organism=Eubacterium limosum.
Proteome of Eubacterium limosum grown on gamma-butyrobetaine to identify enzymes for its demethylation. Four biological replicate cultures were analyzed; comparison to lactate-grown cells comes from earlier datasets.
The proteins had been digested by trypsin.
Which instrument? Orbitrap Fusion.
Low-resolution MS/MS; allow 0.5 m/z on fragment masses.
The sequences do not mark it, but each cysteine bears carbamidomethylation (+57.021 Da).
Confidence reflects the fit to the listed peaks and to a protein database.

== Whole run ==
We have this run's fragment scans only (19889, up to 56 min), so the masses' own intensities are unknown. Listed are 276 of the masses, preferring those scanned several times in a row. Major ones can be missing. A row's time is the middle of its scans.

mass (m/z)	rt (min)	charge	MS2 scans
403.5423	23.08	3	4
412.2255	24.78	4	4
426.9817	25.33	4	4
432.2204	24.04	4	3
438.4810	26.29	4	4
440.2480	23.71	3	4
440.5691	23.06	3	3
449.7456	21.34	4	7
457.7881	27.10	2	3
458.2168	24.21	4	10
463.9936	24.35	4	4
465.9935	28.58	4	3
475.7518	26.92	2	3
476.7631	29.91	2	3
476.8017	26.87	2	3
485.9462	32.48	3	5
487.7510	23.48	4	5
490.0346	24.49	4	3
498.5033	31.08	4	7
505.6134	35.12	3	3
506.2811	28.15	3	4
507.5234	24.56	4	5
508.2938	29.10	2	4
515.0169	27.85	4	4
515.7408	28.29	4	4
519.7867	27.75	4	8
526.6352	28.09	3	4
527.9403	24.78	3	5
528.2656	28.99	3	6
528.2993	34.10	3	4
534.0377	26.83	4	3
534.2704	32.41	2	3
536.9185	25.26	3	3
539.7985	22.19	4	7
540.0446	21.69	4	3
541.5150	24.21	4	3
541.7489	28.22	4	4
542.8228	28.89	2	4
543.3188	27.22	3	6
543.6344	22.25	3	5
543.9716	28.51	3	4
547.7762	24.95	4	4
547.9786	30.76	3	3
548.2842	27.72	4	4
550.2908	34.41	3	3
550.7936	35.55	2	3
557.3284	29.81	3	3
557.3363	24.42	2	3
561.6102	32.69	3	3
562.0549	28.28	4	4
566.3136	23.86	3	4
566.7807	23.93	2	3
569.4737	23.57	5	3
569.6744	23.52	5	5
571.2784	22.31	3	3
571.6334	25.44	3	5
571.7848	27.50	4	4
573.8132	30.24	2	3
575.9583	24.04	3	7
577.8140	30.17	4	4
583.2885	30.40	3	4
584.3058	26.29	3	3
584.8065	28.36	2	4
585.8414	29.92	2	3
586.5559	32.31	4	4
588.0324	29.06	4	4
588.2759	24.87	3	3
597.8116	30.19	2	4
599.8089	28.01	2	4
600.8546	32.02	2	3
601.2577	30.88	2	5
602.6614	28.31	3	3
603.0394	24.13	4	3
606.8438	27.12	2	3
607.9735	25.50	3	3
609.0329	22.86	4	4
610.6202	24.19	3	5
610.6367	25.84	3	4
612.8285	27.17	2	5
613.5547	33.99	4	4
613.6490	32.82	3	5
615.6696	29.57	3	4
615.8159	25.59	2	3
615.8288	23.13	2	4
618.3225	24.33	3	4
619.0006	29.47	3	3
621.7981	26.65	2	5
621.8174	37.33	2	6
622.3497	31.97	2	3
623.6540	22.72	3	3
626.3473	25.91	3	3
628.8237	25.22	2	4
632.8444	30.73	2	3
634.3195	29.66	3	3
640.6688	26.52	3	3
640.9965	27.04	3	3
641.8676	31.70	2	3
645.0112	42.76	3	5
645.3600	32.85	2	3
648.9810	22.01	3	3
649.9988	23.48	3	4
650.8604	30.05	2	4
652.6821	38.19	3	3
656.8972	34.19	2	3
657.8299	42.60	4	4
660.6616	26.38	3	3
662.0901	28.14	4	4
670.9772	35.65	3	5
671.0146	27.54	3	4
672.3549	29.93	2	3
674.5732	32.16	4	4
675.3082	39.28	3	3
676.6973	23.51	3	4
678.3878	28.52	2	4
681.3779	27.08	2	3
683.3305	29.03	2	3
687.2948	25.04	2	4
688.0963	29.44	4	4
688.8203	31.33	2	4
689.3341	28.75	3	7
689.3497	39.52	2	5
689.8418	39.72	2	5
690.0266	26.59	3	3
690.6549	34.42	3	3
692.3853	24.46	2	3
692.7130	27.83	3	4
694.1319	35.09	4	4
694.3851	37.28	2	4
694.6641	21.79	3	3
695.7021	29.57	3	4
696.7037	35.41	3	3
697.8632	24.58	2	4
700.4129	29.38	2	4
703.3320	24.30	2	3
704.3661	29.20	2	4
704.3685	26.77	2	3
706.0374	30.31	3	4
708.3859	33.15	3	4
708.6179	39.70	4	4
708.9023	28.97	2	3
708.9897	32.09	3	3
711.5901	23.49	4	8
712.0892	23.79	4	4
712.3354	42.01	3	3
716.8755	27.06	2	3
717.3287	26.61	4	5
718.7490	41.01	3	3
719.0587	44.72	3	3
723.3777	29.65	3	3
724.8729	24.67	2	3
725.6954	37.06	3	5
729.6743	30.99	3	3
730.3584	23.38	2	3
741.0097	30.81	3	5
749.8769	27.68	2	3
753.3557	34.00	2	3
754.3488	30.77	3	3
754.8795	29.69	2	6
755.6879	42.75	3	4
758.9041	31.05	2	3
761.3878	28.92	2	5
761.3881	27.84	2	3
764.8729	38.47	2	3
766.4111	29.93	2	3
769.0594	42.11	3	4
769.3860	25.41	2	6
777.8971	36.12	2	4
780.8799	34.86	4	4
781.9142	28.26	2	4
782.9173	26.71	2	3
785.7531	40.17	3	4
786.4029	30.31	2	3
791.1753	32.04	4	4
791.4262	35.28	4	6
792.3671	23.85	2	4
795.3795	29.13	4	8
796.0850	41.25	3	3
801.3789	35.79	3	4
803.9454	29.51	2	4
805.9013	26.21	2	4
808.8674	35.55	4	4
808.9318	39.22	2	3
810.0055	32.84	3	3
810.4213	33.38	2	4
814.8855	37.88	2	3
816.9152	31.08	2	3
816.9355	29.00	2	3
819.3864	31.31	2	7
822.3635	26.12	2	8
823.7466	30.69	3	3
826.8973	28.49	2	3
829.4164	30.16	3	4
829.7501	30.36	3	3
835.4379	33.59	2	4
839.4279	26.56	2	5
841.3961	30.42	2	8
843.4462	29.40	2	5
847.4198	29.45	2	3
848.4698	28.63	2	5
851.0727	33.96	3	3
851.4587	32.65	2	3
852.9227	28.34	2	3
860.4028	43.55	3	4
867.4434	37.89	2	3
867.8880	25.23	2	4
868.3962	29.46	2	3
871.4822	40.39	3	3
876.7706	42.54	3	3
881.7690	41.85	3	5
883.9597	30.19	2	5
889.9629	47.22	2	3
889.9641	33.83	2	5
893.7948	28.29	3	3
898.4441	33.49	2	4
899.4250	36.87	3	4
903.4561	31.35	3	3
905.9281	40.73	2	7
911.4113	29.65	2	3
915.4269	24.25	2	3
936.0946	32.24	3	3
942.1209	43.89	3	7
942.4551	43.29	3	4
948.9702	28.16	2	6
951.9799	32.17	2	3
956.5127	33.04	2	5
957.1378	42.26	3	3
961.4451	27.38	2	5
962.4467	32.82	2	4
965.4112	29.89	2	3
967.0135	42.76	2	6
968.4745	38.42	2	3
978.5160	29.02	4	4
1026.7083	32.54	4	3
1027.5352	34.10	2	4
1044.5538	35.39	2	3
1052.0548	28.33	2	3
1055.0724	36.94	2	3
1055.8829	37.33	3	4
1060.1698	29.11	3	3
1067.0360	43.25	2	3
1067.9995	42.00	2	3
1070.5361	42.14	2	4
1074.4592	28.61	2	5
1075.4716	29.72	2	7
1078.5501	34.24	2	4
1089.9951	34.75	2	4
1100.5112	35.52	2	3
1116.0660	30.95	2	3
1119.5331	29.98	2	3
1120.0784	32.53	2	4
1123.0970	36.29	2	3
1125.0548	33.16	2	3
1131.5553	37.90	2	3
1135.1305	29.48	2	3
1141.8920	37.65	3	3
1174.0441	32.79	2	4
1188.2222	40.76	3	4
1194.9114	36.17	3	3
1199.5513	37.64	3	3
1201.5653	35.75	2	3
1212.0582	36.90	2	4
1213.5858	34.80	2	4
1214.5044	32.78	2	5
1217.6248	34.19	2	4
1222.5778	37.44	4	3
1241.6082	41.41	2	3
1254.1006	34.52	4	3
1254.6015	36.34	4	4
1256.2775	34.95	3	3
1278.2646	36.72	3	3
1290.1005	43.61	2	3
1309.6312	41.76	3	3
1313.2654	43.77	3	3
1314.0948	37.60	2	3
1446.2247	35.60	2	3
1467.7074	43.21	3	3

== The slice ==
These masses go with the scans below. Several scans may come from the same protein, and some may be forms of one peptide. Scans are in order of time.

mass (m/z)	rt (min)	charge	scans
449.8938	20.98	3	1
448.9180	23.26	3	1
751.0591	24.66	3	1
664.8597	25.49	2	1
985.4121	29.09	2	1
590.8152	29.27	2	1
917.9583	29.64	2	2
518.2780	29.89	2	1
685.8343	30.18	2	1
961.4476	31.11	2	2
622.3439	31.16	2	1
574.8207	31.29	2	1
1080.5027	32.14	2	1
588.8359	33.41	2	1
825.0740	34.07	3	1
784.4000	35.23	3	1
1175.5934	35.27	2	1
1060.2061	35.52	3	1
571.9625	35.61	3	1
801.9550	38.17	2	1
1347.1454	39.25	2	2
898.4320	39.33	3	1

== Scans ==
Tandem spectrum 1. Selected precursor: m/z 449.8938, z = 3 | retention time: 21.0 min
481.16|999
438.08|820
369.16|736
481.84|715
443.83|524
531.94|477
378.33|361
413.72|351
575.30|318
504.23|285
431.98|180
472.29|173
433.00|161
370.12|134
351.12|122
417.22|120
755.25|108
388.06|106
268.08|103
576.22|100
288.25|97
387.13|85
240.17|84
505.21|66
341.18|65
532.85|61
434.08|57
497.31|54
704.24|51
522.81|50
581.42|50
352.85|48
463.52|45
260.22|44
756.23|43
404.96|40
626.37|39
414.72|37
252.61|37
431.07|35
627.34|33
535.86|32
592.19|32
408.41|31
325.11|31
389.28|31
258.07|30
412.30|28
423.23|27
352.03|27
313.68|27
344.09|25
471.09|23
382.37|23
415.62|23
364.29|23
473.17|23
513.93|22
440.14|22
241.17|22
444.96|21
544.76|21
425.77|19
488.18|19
Assignment: EGVTKEEADEIK - near certain
Interpreted peaks:
260.22  y2
268.08  b3-H2O
288.25  y5++
369.16  b4-H2O
370.12  b4-H2O isotope
378.33  b7-H2O++
387.13  b4 or b7++
388.06  y10+++
413.72  b8-H2O++
417.22  y7++
443.83  parent-H2O+++
481.16  y8++
504.23  y4
505.21  y4 isotope
531.94  y9++
575.30  y5
576.22  y5 isotope
704.24  y6
755.25  b7-H2O
756.23  b7-H2O isotope

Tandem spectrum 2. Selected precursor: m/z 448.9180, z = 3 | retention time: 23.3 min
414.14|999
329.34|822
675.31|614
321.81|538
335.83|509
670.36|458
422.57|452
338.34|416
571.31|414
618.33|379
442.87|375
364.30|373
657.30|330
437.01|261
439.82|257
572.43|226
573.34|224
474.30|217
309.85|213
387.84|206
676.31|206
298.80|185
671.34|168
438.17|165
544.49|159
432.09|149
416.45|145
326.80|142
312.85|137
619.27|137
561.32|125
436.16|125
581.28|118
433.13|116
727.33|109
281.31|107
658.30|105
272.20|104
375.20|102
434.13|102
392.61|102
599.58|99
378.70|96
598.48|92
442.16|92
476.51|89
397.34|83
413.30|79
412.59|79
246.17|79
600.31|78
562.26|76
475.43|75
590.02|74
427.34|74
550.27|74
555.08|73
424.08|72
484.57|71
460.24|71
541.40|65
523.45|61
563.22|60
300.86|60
Assignment: AKIEEVGGSVEVK - near certain
Interpreted peaks:
246.17  y2
281.31  y5++
309.85  y6++
326.80  b6-H2O++
335.83  b6++
338.34  y7++
364.30  b7++
375.20  y3
387.84  y8++
392.61  b8++
427.34  b9-H2O++
436.16  b9++
442.87  parent-H2O+++
474.30  y4
475.43  y4 isotope
541.40  b11-H2O++
550.27  b11++
561.32  y5
571.31  b5
618.33  y6
619.27  y6 isotope
670.36  b6
671.34  b6 isotope
675.31  y7
676.31  y7 isotope
727.33  b7

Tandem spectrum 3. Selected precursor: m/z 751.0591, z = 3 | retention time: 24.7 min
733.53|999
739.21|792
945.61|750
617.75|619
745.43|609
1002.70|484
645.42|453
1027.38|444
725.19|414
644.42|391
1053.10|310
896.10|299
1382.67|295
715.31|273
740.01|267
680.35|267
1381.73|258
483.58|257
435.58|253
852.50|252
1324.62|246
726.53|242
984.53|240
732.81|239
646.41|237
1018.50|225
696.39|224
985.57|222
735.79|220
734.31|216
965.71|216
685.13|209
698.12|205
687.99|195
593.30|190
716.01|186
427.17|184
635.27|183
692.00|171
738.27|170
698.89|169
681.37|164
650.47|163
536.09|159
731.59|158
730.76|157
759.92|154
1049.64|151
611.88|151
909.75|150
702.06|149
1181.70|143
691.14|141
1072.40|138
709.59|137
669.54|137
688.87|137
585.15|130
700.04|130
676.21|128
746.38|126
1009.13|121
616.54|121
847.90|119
Assignment: VVSDRPVVLTNSGGHGGWANTK - near certain
Interpreted peaks:
483.58  b9++
593.30  y12++
617.75  y18+++
676.21  y6
715.31  y7-H2O
733.53  y7
745.43  parent-H2O+++
759.92  b15++
847.90  y17++
852.50  b8
945.61  b19++
965.71  b9
984.53  y10
1002.70  b20++
1027.38  y20++
1049.64  b10-NH3
1053.10  b21++
1324.62  b13
1381.73  b14

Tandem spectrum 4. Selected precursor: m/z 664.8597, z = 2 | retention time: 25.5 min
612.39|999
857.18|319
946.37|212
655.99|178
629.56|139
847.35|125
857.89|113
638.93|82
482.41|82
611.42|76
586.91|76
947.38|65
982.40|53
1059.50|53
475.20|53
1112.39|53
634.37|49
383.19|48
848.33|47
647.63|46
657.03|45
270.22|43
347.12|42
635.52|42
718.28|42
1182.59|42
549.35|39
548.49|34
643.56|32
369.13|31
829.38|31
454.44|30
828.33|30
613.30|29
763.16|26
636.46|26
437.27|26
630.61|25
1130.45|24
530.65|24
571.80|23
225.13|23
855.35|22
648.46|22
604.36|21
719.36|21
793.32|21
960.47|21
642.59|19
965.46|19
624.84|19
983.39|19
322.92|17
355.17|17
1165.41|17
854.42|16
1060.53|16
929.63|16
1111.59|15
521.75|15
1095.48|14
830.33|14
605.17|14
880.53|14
Assignment: GVLIVENEQEAK - near certain
Interpreted peaks:
270.22  b3
347.12  y3
383.19  b4
454.44  a5
475.20  y4
482.41  b5
586.91  y10++
604.36  y5
611.42  b6
655.99  parent-H2O++
718.28  y6
719.36  y6 isotope
829.38  y7-H2O
847.35  y7
848.33  y7 isotope
854.42  b8
946.37  y8
947.38  y8 isotope
965.46  b9-NH3
982.40  b9
983.39  b9 isotope
1059.50  y9
1060.53  y9 isotope
1182.59  b11

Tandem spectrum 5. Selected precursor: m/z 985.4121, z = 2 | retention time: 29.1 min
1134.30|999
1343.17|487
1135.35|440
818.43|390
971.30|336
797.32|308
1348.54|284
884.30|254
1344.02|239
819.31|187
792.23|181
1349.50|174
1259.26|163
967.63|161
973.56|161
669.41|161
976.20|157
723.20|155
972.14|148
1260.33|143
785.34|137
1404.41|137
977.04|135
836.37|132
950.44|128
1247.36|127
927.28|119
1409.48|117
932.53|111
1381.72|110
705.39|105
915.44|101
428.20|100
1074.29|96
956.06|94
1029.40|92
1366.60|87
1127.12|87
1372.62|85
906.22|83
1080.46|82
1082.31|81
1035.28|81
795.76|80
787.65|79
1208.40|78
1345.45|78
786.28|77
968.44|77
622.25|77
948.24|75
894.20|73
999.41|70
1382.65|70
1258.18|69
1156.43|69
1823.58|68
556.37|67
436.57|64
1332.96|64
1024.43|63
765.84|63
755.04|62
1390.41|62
Assignment: DTYEITIYSSCCNTDK - near certain
Interpreted peaks:
622.25  b5
705.39  b6-H2O
723.20  b6
795.76  y13++
797.32  y6
818.43  b7-H2O
819.31  b7-H2O isotope
836.37  b7
884.30  y7
971.30  y8
972.14  y8 isotope
976.20  parent-H2O++
999.41  b8
1134.30  y9
1135.35  y9 isotope
1156.43  b10-NH3
1247.36  y10
1348.54  y11
1349.50  y11 isotope
1823.58  b15

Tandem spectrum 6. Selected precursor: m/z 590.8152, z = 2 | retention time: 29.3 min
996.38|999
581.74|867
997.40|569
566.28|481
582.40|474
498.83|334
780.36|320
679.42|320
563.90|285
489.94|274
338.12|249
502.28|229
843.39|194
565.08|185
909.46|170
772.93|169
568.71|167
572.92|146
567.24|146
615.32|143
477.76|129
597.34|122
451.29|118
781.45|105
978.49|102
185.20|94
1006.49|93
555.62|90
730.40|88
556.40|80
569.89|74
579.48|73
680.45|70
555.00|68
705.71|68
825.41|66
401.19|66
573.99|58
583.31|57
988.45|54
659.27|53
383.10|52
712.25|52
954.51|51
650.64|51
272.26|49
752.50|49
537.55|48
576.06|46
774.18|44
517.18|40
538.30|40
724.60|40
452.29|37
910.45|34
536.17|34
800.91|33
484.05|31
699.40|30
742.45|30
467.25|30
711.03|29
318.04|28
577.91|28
Assignment: AISETLDLYR - near certain
Interpreted peaks:
185.20  b2
272.26  b3
338.12  y2
383.10  b4-H2O
401.19  b4
451.29  y3
452.29  y3 isotope
489.94  y8-H2O++
498.83  y8++
502.28  b5
555.62  y9++
566.28  y4
567.24  y4 isotope
581.74  parent-H2O++
597.34  b6-H2O
615.32  b6
679.42  y5
680.45  y5 isotope
712.25  b7-H2O
730.40  b7
780.36  y6
781.45  y6 isotope
825.41  b8-H2O
843.39  b8
909.46  y7
910.45  y7 isotope
978.49  y8-H2O or a9
988.45  b9-H2O
996.38  y8
997.40  y8 isotope
1006.49  b9

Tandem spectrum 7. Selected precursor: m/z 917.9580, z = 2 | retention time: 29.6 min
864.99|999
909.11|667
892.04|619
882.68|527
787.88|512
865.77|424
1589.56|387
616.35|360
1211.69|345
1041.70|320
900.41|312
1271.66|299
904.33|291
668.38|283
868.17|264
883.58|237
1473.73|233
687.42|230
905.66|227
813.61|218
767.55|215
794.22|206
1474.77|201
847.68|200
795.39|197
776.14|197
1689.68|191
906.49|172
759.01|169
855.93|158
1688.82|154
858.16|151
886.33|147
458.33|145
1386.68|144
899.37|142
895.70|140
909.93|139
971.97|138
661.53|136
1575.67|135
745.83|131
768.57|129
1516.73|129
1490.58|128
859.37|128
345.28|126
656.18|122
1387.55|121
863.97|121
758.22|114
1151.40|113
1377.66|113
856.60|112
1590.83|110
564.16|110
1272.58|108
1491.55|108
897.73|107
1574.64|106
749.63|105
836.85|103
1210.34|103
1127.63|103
Assignment: IFTSDDDQPEASALVVK - near certain
Interpreted peaks:
345.28  y3
458.33  y4
564.16  b5
616.35  y6
687.42  y7
787.88  y15++
794.22  b7
904.33  b8-H2O
909.11  parent-H2O++
1041.70  y10
1271.66  y12
1272.58  y12 isotope
1377.66  b13
1386.68  y13
1387.55  y13 isotope
1473.73  y14
1474.77  y14 isotope
1490.58  b14
1491.55  b14 isotope
1574.64  y15
1589.56  b15
1688.82  b16
1689.68  b16 isotope

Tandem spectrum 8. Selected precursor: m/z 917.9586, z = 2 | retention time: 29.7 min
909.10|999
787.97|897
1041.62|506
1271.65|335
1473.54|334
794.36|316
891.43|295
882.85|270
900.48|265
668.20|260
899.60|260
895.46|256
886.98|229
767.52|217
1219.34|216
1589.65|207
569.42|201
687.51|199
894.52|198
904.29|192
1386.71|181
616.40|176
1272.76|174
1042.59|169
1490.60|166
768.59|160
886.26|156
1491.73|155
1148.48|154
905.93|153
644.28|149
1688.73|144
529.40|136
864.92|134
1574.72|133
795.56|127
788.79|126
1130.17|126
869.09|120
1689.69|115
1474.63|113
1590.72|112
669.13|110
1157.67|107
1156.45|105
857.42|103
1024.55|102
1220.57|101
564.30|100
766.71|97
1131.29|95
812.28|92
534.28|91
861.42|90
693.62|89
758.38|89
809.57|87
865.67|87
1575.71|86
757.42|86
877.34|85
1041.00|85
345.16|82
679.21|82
The same precursor as scan 7 and at about the same time. Shared peaks include scan 7's y6, y7, y10, y12, y13, y14, y15 and y15++.
Assignment: IFTSDDDQPEASALVVK - near certain
Interpreted peaks:
345.16  y3
529.40  y5
564.30  b5
616.40  y6
679.21  b6
687.51  y7
787.97  y15++
794.36  b7
795.56  b7 isotope
861.42  y16++
895.46  y9-H2O
904.29  b8-H2O
909.10  parent-H2O++
1024.55  y10-NH3
1041.62  y10
1042.59  y10 isotope
1148.48  b10
1156.45  y11
1219.34  b11
1271.65  y12
1272.76  y12 isotope
1386.71  y13
1473.54  y14
1474.63  y14 isotope
1490.60  b14
1491.73  b14 isotope
1574.72  y15
1575.71  y15 isotope
1589.65  b15
1590.72  b15 isotope
1688.73  b16
1689.69  b16 isotope

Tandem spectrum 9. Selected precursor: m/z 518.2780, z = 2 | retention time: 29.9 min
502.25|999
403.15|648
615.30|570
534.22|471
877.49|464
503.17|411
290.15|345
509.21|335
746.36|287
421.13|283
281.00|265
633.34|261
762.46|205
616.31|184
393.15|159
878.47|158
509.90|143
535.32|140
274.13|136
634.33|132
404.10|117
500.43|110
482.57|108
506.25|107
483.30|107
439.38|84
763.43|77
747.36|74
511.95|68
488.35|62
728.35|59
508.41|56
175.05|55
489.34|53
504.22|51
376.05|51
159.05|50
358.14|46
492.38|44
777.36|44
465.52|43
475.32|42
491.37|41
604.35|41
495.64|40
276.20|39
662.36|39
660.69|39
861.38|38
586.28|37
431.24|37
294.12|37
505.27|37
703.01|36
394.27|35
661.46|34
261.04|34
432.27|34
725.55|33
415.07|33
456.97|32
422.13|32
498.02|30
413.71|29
Assignment: SADFIVLDR - near certain
Interpreted peaks:
159.05  b2
175.05  y1
274.13  b3
290.15  y2
393.15  a4
403.15  y3
404.10  y3 isotope
421.13  b4
422.13  b4 isotope
439.38  y7++
502.25  y4
503.17  y4 isotope
506.25  a5
509.21  parent-H2O++
534.22  b5
535.32  b5 isotope
615.30  y5
616.31  y5 isotope
633.34  b6
634.33  b6 isotope
728.35  b7-H2O
746.36  b7
747.36  b7 isotope
762.46  y6
763.43  y6 isotope
861.38  b8
877.49  y7
878.47  y7 isotope

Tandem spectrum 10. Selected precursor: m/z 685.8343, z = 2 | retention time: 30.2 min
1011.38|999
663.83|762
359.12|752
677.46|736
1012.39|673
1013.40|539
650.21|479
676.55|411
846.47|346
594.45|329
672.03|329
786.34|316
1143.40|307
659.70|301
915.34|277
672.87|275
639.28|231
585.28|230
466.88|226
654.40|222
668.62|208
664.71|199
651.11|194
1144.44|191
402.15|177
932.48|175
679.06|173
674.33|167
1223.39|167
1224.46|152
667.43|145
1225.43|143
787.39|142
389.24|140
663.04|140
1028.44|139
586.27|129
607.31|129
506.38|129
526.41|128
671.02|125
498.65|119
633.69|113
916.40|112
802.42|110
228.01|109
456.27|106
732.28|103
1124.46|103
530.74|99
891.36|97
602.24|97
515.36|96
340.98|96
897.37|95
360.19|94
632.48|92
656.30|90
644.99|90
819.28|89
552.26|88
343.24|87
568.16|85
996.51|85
Assignment: NLDLEFSYNQK - near certain
Interpreted peaks:
228.01  b2
343.24  b3
389.24  y3
456.27  b4
552.26  y4
568.16  b5-NH3
585.28  b5
639.28  y5
676.55  parent-H2O++
732.28  b6
786.34  y6
787.39  y6 isotope
802.42  b7-NH3
819.28  b7
897.37  y7-H2O
915.34  y7
916.40  y7 isotope
1028.44  y8
1143.40  y9
1144.44  y9 isotope

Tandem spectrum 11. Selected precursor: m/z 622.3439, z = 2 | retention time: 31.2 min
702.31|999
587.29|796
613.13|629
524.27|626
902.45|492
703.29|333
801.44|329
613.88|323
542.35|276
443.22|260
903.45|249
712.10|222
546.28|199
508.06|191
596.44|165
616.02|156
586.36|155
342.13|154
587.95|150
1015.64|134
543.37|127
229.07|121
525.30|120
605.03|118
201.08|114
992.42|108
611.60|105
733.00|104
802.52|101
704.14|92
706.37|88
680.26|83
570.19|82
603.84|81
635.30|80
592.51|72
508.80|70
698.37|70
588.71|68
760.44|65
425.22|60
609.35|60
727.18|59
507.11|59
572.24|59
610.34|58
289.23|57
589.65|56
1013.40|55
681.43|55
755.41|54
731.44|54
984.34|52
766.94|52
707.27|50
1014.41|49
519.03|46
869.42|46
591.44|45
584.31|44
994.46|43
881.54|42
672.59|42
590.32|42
Assignment: DLLTVPTDEIK - near certain
Interpreted peaks:
201.08  a2
229.07  b2
342.13  b3
425.22  b4-H2O
443.22  b4
524.27  b5-H2O
525.30  b5-H2O isotope
542.35  b5
543.37  b5 isotope
613.13  parent-H2O++
702.31  y6
703.29  y6 isotope
801.44  y7
802.52  y7 isotope
902.45  y8
903.45  y8 isotope
984.34  b9
1015.64  y9

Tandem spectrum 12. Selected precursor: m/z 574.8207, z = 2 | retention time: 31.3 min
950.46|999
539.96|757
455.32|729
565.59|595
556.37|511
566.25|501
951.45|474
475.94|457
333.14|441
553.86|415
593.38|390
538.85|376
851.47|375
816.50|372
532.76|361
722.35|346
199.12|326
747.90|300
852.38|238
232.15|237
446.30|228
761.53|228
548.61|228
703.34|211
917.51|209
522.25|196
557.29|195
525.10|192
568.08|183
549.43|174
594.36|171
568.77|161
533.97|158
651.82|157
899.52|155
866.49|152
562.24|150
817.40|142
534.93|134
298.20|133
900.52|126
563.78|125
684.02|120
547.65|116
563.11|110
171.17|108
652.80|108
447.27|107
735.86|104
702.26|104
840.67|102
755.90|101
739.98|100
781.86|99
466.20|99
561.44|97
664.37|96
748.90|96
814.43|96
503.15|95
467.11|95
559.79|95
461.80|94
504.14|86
Assignment: VVVEEFLTGR - near certain
Interpreted peaks:
171.17  a2
199.12  b2
232.15  y2
298.20  b3
333.14  y3
446.30  y4
475.94  y8++
556.37  b5
557.29  b5 isotope
565.59  parent-H2O++
593.38  y5
594.36  y5 isotope
703.34  b6
722.35  y6
816.50  b7
817.40  b7 isotope
851.47  y7
852.38  y7 isotope
899.52  b8-H2O
917.51  b8
950.46  y8
951.45  y8 isotope

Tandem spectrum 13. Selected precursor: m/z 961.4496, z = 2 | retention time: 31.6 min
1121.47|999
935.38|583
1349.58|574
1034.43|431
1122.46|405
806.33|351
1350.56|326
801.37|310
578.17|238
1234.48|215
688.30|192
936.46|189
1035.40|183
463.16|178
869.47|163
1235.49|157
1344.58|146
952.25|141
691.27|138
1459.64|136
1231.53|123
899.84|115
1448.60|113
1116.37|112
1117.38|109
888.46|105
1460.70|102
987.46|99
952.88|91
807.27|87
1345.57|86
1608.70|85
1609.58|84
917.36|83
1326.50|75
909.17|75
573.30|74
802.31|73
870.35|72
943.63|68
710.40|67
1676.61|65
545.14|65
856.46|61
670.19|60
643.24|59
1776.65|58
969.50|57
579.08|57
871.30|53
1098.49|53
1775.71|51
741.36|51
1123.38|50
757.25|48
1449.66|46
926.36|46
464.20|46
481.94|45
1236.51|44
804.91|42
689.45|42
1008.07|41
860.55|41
Assignment: IAECVDLSVEDIDGCVK - near certain
Interpreted peaks:
463.16  y4
464.20  y4 isotope
545.14  a5
573.30  b5
578.17  y5
579.08  y5 isotope
670.19  b6-H2O
688.30  b6
689.45  b6 isotope
691.27  y6
801.37  b7
802.31  b7 isotope
804.91  y14++
806.33  y7
807.27  y7 isotope
869.47  y15++
888.46  b8
917.36  y8-H2O
935.38  y8
936.46  y8 isotope
952.25  parent-H2O++
969.50  b9-H2O
987.46  b9
1034.43  y9
1035.40  y9 isotope
1098.49  b10-H2O
1116.37  b10
1121.47  y10
1122.46  y10 isotope
1231.53  b11
1234.48  y11
1235.49  y11 isotope
1326.50  b12-H2O
1344.58  b12
1345.57  b12 isotope
1349.58  y12
1350.56  y12 isotope
1448.60  y13
1449.66  y13 isotope
1459.64  b13
1460.70  b13 isotope
1608.70  y14
1609.58  y14 isotope
1676.61  b15
1775.71  b16
1776.65  b16 isotope

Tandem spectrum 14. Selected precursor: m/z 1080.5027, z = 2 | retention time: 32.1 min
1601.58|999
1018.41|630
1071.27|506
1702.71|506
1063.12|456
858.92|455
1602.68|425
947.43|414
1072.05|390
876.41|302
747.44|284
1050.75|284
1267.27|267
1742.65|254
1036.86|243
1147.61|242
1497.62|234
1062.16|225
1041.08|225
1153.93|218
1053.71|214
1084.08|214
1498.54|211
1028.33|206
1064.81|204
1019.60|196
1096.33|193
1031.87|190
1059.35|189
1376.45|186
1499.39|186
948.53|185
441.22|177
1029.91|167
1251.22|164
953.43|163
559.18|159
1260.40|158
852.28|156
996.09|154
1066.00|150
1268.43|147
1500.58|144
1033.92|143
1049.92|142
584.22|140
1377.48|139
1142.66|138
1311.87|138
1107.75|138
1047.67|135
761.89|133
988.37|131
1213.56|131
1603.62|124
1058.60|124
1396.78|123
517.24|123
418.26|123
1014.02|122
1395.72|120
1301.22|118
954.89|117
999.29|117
Assignment: QSEITPEDLEAAETEVGEGR - near certain
Interpreted peaks:
418.26  y4
441.22  b4-NH3
517.24  y5
559.18  b5
747.44  y7
876.41  y8
947.43  y9
948.53  y9 isotope
1018.41  y10
1019.60  y10 isotope
1071.27  parent-H2O++
1142.66  b10
1147.61  y11
1213.56  b11
1260.40  y12
1395.72  b13-H2O
1497.62  b14-NH3
1498.54  b14-NH3 isotope
1601.58  y15
1602.68  y15 isotope
1702.71  y16
1742.65  b16

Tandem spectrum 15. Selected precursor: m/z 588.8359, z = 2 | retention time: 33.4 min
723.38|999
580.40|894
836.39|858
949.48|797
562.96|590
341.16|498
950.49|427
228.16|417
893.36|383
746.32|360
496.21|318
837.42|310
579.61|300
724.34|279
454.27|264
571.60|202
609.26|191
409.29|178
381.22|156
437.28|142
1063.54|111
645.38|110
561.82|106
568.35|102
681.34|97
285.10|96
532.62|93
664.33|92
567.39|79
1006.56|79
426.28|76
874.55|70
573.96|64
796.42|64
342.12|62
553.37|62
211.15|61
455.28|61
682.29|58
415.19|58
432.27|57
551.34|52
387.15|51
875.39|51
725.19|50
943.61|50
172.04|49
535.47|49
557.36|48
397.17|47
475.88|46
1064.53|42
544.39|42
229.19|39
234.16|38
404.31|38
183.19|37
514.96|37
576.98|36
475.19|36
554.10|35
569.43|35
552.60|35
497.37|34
Assignment: INLINIDFSK - near certain
Interpreted peaks:
211.15  b2-NH3
228.16  b2
234.16  y2
341.16  b3
381.22  y3
426.28  a4
437.28  b4-NH3
454.27  b4
455.28  b4 isotope
496.21  y4
497.37  y4 isotope
532.62  y9++
551.34  b5-NH3
568.35  b5
569.43  b5 isotope
579.61  parent-H2O++
609.26  y5
664.33  b6-NH3
681.34  b6
723.38  y6
724.34  y6 isotope
796.42  b7
836.39  y7
837.42  y7 isotope
943.61  b8
949.48  y8
950.49  y8 isotope
1063.54  y9
1064.53  y9 isotope

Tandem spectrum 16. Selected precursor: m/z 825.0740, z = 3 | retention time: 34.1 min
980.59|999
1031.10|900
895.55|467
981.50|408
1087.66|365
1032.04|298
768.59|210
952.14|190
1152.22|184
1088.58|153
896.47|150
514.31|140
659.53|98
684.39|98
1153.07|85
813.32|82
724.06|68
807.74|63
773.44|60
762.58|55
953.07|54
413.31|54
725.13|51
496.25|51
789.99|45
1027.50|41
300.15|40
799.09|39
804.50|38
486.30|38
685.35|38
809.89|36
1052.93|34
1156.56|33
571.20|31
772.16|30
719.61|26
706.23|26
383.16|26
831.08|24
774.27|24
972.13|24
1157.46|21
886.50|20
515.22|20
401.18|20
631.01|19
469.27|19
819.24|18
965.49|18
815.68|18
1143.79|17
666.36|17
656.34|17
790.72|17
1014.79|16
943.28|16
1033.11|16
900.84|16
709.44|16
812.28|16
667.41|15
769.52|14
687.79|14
Assignment: GLEITGIEDVEGCEVFHAGTALR - near certain
Interpreted peaks:
300.15  b3
413.31  b4
496.25  b5-H2O
514.31  b5
515.22  b5 isotope
659.53  y12++
684.39  b7
685.35  b7 isotope
724.06  y13++
768.59  y21+++
773.44  y14++
813.32  b8
831.08  y15++
895.55  y16++
952.14  y17++
980.59  y18++
1027.50  b10
1031.10  y19++
1087.66  y20++
1152.22  y21++
1156.56  b11
1157.46  b11 isotope

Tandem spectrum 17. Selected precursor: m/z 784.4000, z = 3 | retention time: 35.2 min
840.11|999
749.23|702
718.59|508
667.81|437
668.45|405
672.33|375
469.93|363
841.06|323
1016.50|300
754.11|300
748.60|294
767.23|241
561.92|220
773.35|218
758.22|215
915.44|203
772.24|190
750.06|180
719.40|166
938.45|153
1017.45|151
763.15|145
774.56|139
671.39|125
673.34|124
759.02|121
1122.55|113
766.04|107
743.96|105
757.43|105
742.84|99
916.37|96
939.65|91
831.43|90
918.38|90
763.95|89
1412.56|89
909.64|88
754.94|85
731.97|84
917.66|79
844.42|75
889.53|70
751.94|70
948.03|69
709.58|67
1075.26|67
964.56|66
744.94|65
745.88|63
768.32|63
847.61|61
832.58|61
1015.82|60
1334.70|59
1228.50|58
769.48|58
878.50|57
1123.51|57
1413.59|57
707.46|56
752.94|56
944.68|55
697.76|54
Assignment: ALEMAGVTAATPDPSPGISYFVR via the M+1 peak - near certain
Interpreted peaks:
469.93  y8++
561.92  y10++
667.81  y12++
671.39  y5
672.33  b7
673.34  b7 isotope
697.76  b15-H2O++
718.59  y13++
754.11  y14++
773.35  b8
840.11  y16++
844.42  b9
889.53  y17++
915.44  b10
916.37  b10 isotope
918.38  y18++
938.45  y8
1016.50  b11
1017.45  b11 isotope
1122.55  y10
1123.51  y10 isotope
1228.50  b13
1334.70  y12
1412.56  b15
1413.59  b15 isotope

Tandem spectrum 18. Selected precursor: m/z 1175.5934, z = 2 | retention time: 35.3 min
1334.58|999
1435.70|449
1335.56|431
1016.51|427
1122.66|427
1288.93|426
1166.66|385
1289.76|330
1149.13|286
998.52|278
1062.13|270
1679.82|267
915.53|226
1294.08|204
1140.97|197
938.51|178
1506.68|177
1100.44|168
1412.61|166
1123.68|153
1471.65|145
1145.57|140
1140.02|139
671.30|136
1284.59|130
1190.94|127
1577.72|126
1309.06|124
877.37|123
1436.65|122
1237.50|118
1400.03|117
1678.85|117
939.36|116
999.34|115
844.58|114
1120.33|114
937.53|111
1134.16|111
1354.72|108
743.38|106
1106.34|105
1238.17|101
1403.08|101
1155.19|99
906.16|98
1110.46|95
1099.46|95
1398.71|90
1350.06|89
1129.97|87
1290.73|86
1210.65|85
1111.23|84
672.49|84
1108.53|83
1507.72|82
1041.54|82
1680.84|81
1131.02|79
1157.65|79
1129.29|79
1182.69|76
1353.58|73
Assignment: ALEMAGVTAATPDPSPGISYFVR - very likely
Interpreted peaks:
671.30  y5
915.53  b10
938.51  y8
939.36  y8 isotope
998.52  b11-H2O
999.34  b11-H2O isotope
1016.51  b11
1122.66  y10
1123.68  y10 isotope
1140.02  y22++
1166.66  parent-H2O++
1210.65  b13-H2O
1237.50  y11
1334.58  y12
1335.56  y12 isotope
1412.61  b15
1435.70  y13
1436.65  y13 isotope
1506.68  y14
1507.72  y14 isotope
1577.72  y15
1678.85  y16
1679.82  b18
1680.84  b18 isotope

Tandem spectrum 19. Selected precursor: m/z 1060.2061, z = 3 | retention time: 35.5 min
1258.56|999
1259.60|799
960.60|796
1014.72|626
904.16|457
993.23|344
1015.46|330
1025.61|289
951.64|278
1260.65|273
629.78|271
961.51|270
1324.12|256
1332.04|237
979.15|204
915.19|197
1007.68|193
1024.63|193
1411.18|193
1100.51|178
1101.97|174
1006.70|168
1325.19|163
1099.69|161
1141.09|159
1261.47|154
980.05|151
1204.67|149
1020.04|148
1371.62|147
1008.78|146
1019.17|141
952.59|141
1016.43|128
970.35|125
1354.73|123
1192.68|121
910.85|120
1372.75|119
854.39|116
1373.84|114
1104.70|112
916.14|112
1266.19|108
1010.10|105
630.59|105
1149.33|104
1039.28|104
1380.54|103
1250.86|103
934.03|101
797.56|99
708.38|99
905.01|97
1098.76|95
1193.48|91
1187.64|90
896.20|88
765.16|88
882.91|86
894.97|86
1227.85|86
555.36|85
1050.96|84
Assignment: VIDNIHTADAVTDQIEALPSVDDLTLENR via the M+1 peak - very likely
Interpreted peaks:
555.36  b5
904.16  b17++
960.60  b18++
1014.72  y18++
1101.97  b21++
1258.56  y11
1259.60  y11 isotope
1324.12  b25++
1354.73  y12-NH3
1371.62  y12
1372.75  y12 isotope

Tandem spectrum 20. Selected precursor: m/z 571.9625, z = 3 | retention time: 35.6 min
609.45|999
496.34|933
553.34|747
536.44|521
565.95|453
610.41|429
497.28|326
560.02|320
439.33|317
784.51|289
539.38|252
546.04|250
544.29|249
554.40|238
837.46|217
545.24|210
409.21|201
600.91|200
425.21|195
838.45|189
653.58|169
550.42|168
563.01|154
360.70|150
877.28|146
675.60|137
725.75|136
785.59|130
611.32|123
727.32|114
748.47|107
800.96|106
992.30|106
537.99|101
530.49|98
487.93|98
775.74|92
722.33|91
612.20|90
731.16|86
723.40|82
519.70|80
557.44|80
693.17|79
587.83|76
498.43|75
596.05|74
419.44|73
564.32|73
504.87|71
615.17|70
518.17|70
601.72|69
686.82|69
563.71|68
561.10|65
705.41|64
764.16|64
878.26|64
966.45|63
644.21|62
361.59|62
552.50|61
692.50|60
Assignment: LSRDEFEDLLSYVK - near certain
Interpreted peaks:
409.21  y3
419.44  y7++
439.33  b7++
487.93  b8-H2O++
496.34  y4
497.28  y4 isotope
544.29  b9-H2O++
553.34  b9++
557.44  y9++
565.95  parent-H2O+++
609.45  y5
610.41  y5 isotope
653.58  b11++
705.41  y6-NH3
722.33  y6
748.47  b6 or y12-H2O++
784.51  b13++
800.96  y13++
837.46  y7
877.28  b7
878.26  b7 isotope
966.45  y8
992.30  b8

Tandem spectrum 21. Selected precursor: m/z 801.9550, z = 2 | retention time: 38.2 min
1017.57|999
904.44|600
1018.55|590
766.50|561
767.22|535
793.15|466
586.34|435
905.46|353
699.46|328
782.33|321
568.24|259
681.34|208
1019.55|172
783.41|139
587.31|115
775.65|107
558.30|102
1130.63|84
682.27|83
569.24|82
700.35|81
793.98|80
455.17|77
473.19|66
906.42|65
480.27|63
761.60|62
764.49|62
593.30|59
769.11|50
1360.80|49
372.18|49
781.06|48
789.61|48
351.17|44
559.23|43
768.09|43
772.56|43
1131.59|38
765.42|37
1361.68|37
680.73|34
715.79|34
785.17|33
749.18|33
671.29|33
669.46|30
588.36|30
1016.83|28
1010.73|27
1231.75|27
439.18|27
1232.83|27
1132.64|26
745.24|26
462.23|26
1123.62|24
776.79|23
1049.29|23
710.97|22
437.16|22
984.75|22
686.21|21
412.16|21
Assignment: IEETILTPIIEGFK - near certain
Interpreted peaks:
351.17  y3
372.18  b3
455.17  b4-H2O
462.23  y4-H2O
473.19  b4
480.27  y4
558.30  a5
568.24  b5-H2O
569.24  b5-H2O isotope
586.34  b5
587.31  b5 isotope
593.30  y5
671.29  a6
681.34  b6-H2O
682.27  b6-H2O isotope
699.46  b6
700.35  b6 isotope
782.33  b7-H2O
783.41  b7-H2O isotope
793.15  parent-H2O++
904.44  y8
905.46  y8 isotope
1017.57  y9
1018.55  y9 isotope
1123.62  b10
1130.63  y10
1131.59  y10 isotope
1231.75  y11
1360.80  y12
1361.68  y12 isotope

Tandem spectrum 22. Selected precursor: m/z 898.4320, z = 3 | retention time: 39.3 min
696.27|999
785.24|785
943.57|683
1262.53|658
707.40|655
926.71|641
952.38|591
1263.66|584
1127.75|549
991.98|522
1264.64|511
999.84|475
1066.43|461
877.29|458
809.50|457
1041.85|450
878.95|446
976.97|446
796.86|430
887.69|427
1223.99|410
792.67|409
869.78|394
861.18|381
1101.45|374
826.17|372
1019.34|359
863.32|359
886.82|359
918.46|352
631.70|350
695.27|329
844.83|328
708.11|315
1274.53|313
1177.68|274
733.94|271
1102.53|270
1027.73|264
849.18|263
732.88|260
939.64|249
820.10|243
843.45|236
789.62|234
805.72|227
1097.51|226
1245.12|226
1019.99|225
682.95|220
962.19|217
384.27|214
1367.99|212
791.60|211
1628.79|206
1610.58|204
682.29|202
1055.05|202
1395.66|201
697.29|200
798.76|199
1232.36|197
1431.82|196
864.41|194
Assignment: FAEQTDVFYQTTPVWALGDEFTK - very likely
Interpreted peaks:
631.70  y11++
682.29  y12++
696.27  y6
697.29  y6 isotope
707.40  b12-H2O++
732.88  y13++
796.86  y14++
809.50  y7
952.38  y16++
999.84  b17++
1066.43  y9
1101.45  b9
1102.53  b9 isotope
1223.99  b21++
1262.53  y11
1263.66  y11 isotope
1274.53  b22++

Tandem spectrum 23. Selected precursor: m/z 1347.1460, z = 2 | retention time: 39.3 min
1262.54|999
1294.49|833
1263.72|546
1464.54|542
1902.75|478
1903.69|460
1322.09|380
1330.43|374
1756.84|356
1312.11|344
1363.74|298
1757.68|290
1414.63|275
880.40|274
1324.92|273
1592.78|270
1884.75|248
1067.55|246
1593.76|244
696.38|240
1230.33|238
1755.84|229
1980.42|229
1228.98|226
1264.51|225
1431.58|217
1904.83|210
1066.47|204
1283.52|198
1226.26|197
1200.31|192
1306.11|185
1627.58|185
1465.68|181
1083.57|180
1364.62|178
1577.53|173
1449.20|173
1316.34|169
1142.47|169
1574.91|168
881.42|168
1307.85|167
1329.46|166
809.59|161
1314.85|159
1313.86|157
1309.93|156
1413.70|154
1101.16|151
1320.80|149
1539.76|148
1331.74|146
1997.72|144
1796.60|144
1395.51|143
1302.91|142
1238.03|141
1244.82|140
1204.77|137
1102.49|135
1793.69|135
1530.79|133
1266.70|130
The same neutral mass as scan 22, at another charge and at about the same time. The peaks in common include scan 22's y6, y7, y9 and y11.
Assignment: FAEQTDVFYQTTPVWALGDEFTK - near certain
Interpreted peaks:
696.38  y6
809.59  y7
880.40  y8
881.42  y8 isotope
1066.47  y9
1083.57  b9-H2O
1238.03  y21++
1262.54  y11
1263.72  y11 isotope
1330.43  b11
1363.74  y12
1364.62  y12 isotope
1413.70  b12-H2O
1414.63  b12-NH3
1431.58  b12
1464.54  y13
1465.68  y13 isotope
1592.78  y14
1593.76  y14 isotope
1627.58  b14
1755.84  y15
1884.75  b16
1902.75  y16
1903.69  y16 isotope
1997.72  b17

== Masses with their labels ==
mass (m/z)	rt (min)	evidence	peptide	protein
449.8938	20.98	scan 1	EGVTKEEADEIK	rplL
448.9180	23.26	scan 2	AKIEEVGGSVEVK	rplL
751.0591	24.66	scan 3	VVSDRPVVLTNSGGHGGWANTK	Amidohydrolase 3 domain-containing protein (A0AAC9W3F4)
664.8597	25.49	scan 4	GVLIVENEQEAK	purD
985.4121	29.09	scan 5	DTYEITIYSSCCNTDK	choloylglycine hydrolase (A0AAC9QWC4)
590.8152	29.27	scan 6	AISETLDLYR	Amidohydrolase 3 domain-containing protein (A0AAC9W3F4)
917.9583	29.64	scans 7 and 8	IFTSDDDQPEASALVVK	Amidohydrolase 3 domain-containing protein (A0AAC9W3F4)
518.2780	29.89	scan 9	SADFIVLDR	Amidohydrolase 3 domain-containing protein (A0AAC9W3F4)
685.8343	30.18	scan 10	NLDLEFSYNQK	choloylglycine hydrolase (A0AAC9QWC4)
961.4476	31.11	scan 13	IAECVDLSVEDIDGCVK	purD
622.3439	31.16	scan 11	DLLTVPTDEIK	Amidohydrolase 3 domain-containing protein (A0AAC9W3F4)
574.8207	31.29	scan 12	VVVEEFLTGR	purD
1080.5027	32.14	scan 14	QSEITPEDLEAAETEVGEGR	UvrD-like helicase C-terminal domain-containing protein (A0AAC9QV13)
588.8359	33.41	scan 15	INLINIDFSK	choloylglycine hydrolase (A0AAC9QWC4)
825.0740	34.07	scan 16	GLEITGIEDVEGCEVFHAGTALR	purD
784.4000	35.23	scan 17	ALEMAGVTAATPDPSPGISYFVR via the M+1 peak	Amidohydrolase 3 domain-containing protein (A0AAC9W3F4)
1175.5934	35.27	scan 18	ALEMAGVTAATPDPSPGISYFVR	Amidohydrolase 3 domain-containing protein (A0AAC9W3F4)
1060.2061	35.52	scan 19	VIDNIHTADAVTDQIEALPSVDDLTLENR via the M+1 peak	Gram-positive cocci surface proteins LPxTG domain-containing protein (A0AAC9QWD2)
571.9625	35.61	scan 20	LSRDEFEDLLSYVK	UvrD-like helicase C-terminal domain-containing protein (A0AAC9QV13)
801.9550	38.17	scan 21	IEETILTPIIEGFK	purD
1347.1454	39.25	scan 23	FAEQTDVFYQTTPVWALGDEFTK	Amidohydrolase 3 domain-containing protein (A0AAC9W3F4)
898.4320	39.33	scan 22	FAEQTDVFYQTTPVWALGDEFTK	Amidohydrolase 3 domain-containing protein (A0AAC9W3F4)

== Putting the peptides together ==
- Scans 1 and 2: 2 peptides of Large ribosomal subunit protein bL12 (rplL, A0A0U3G159). These scans cover residues 102-126 of its 126 residues.
- Scans 3, 6, 7, 8, 9, 11, 17, 18, 22 and 23: 7 peptides of Amidohydrolase 3 domain-containing protein (B2M23_10895, A0AAC9W3F4). These scans cover residues 43-59, 163-207, 378-387, 412-434 and 530-549 of its 574 residues.
- Scans 4, 12, 13, 16 and 21: 5 peptides of Phosphoribosylamine--glycine ligase (purD, A0AAC9W3Q1). These scans cover residues 40-56, 152-163, 182-191, 246-259 and 346-368 of its 418 residues.
- Scans 5, 10 and 15: 3 peptides of choloylglycine hydrolase (B2M23_16225, A0AAC9QWC4). These scans cover residues 17-27, 122-131 and 266-281 of its 325 residues.
- Scans 14 and 20: 2 peptides of UvrD-like helicase C-terminal domain-containing protein (B2M23_11850, A0AAC9QV13). These scans cover residues 133-152 and 1036-1049 of its 1123 residues.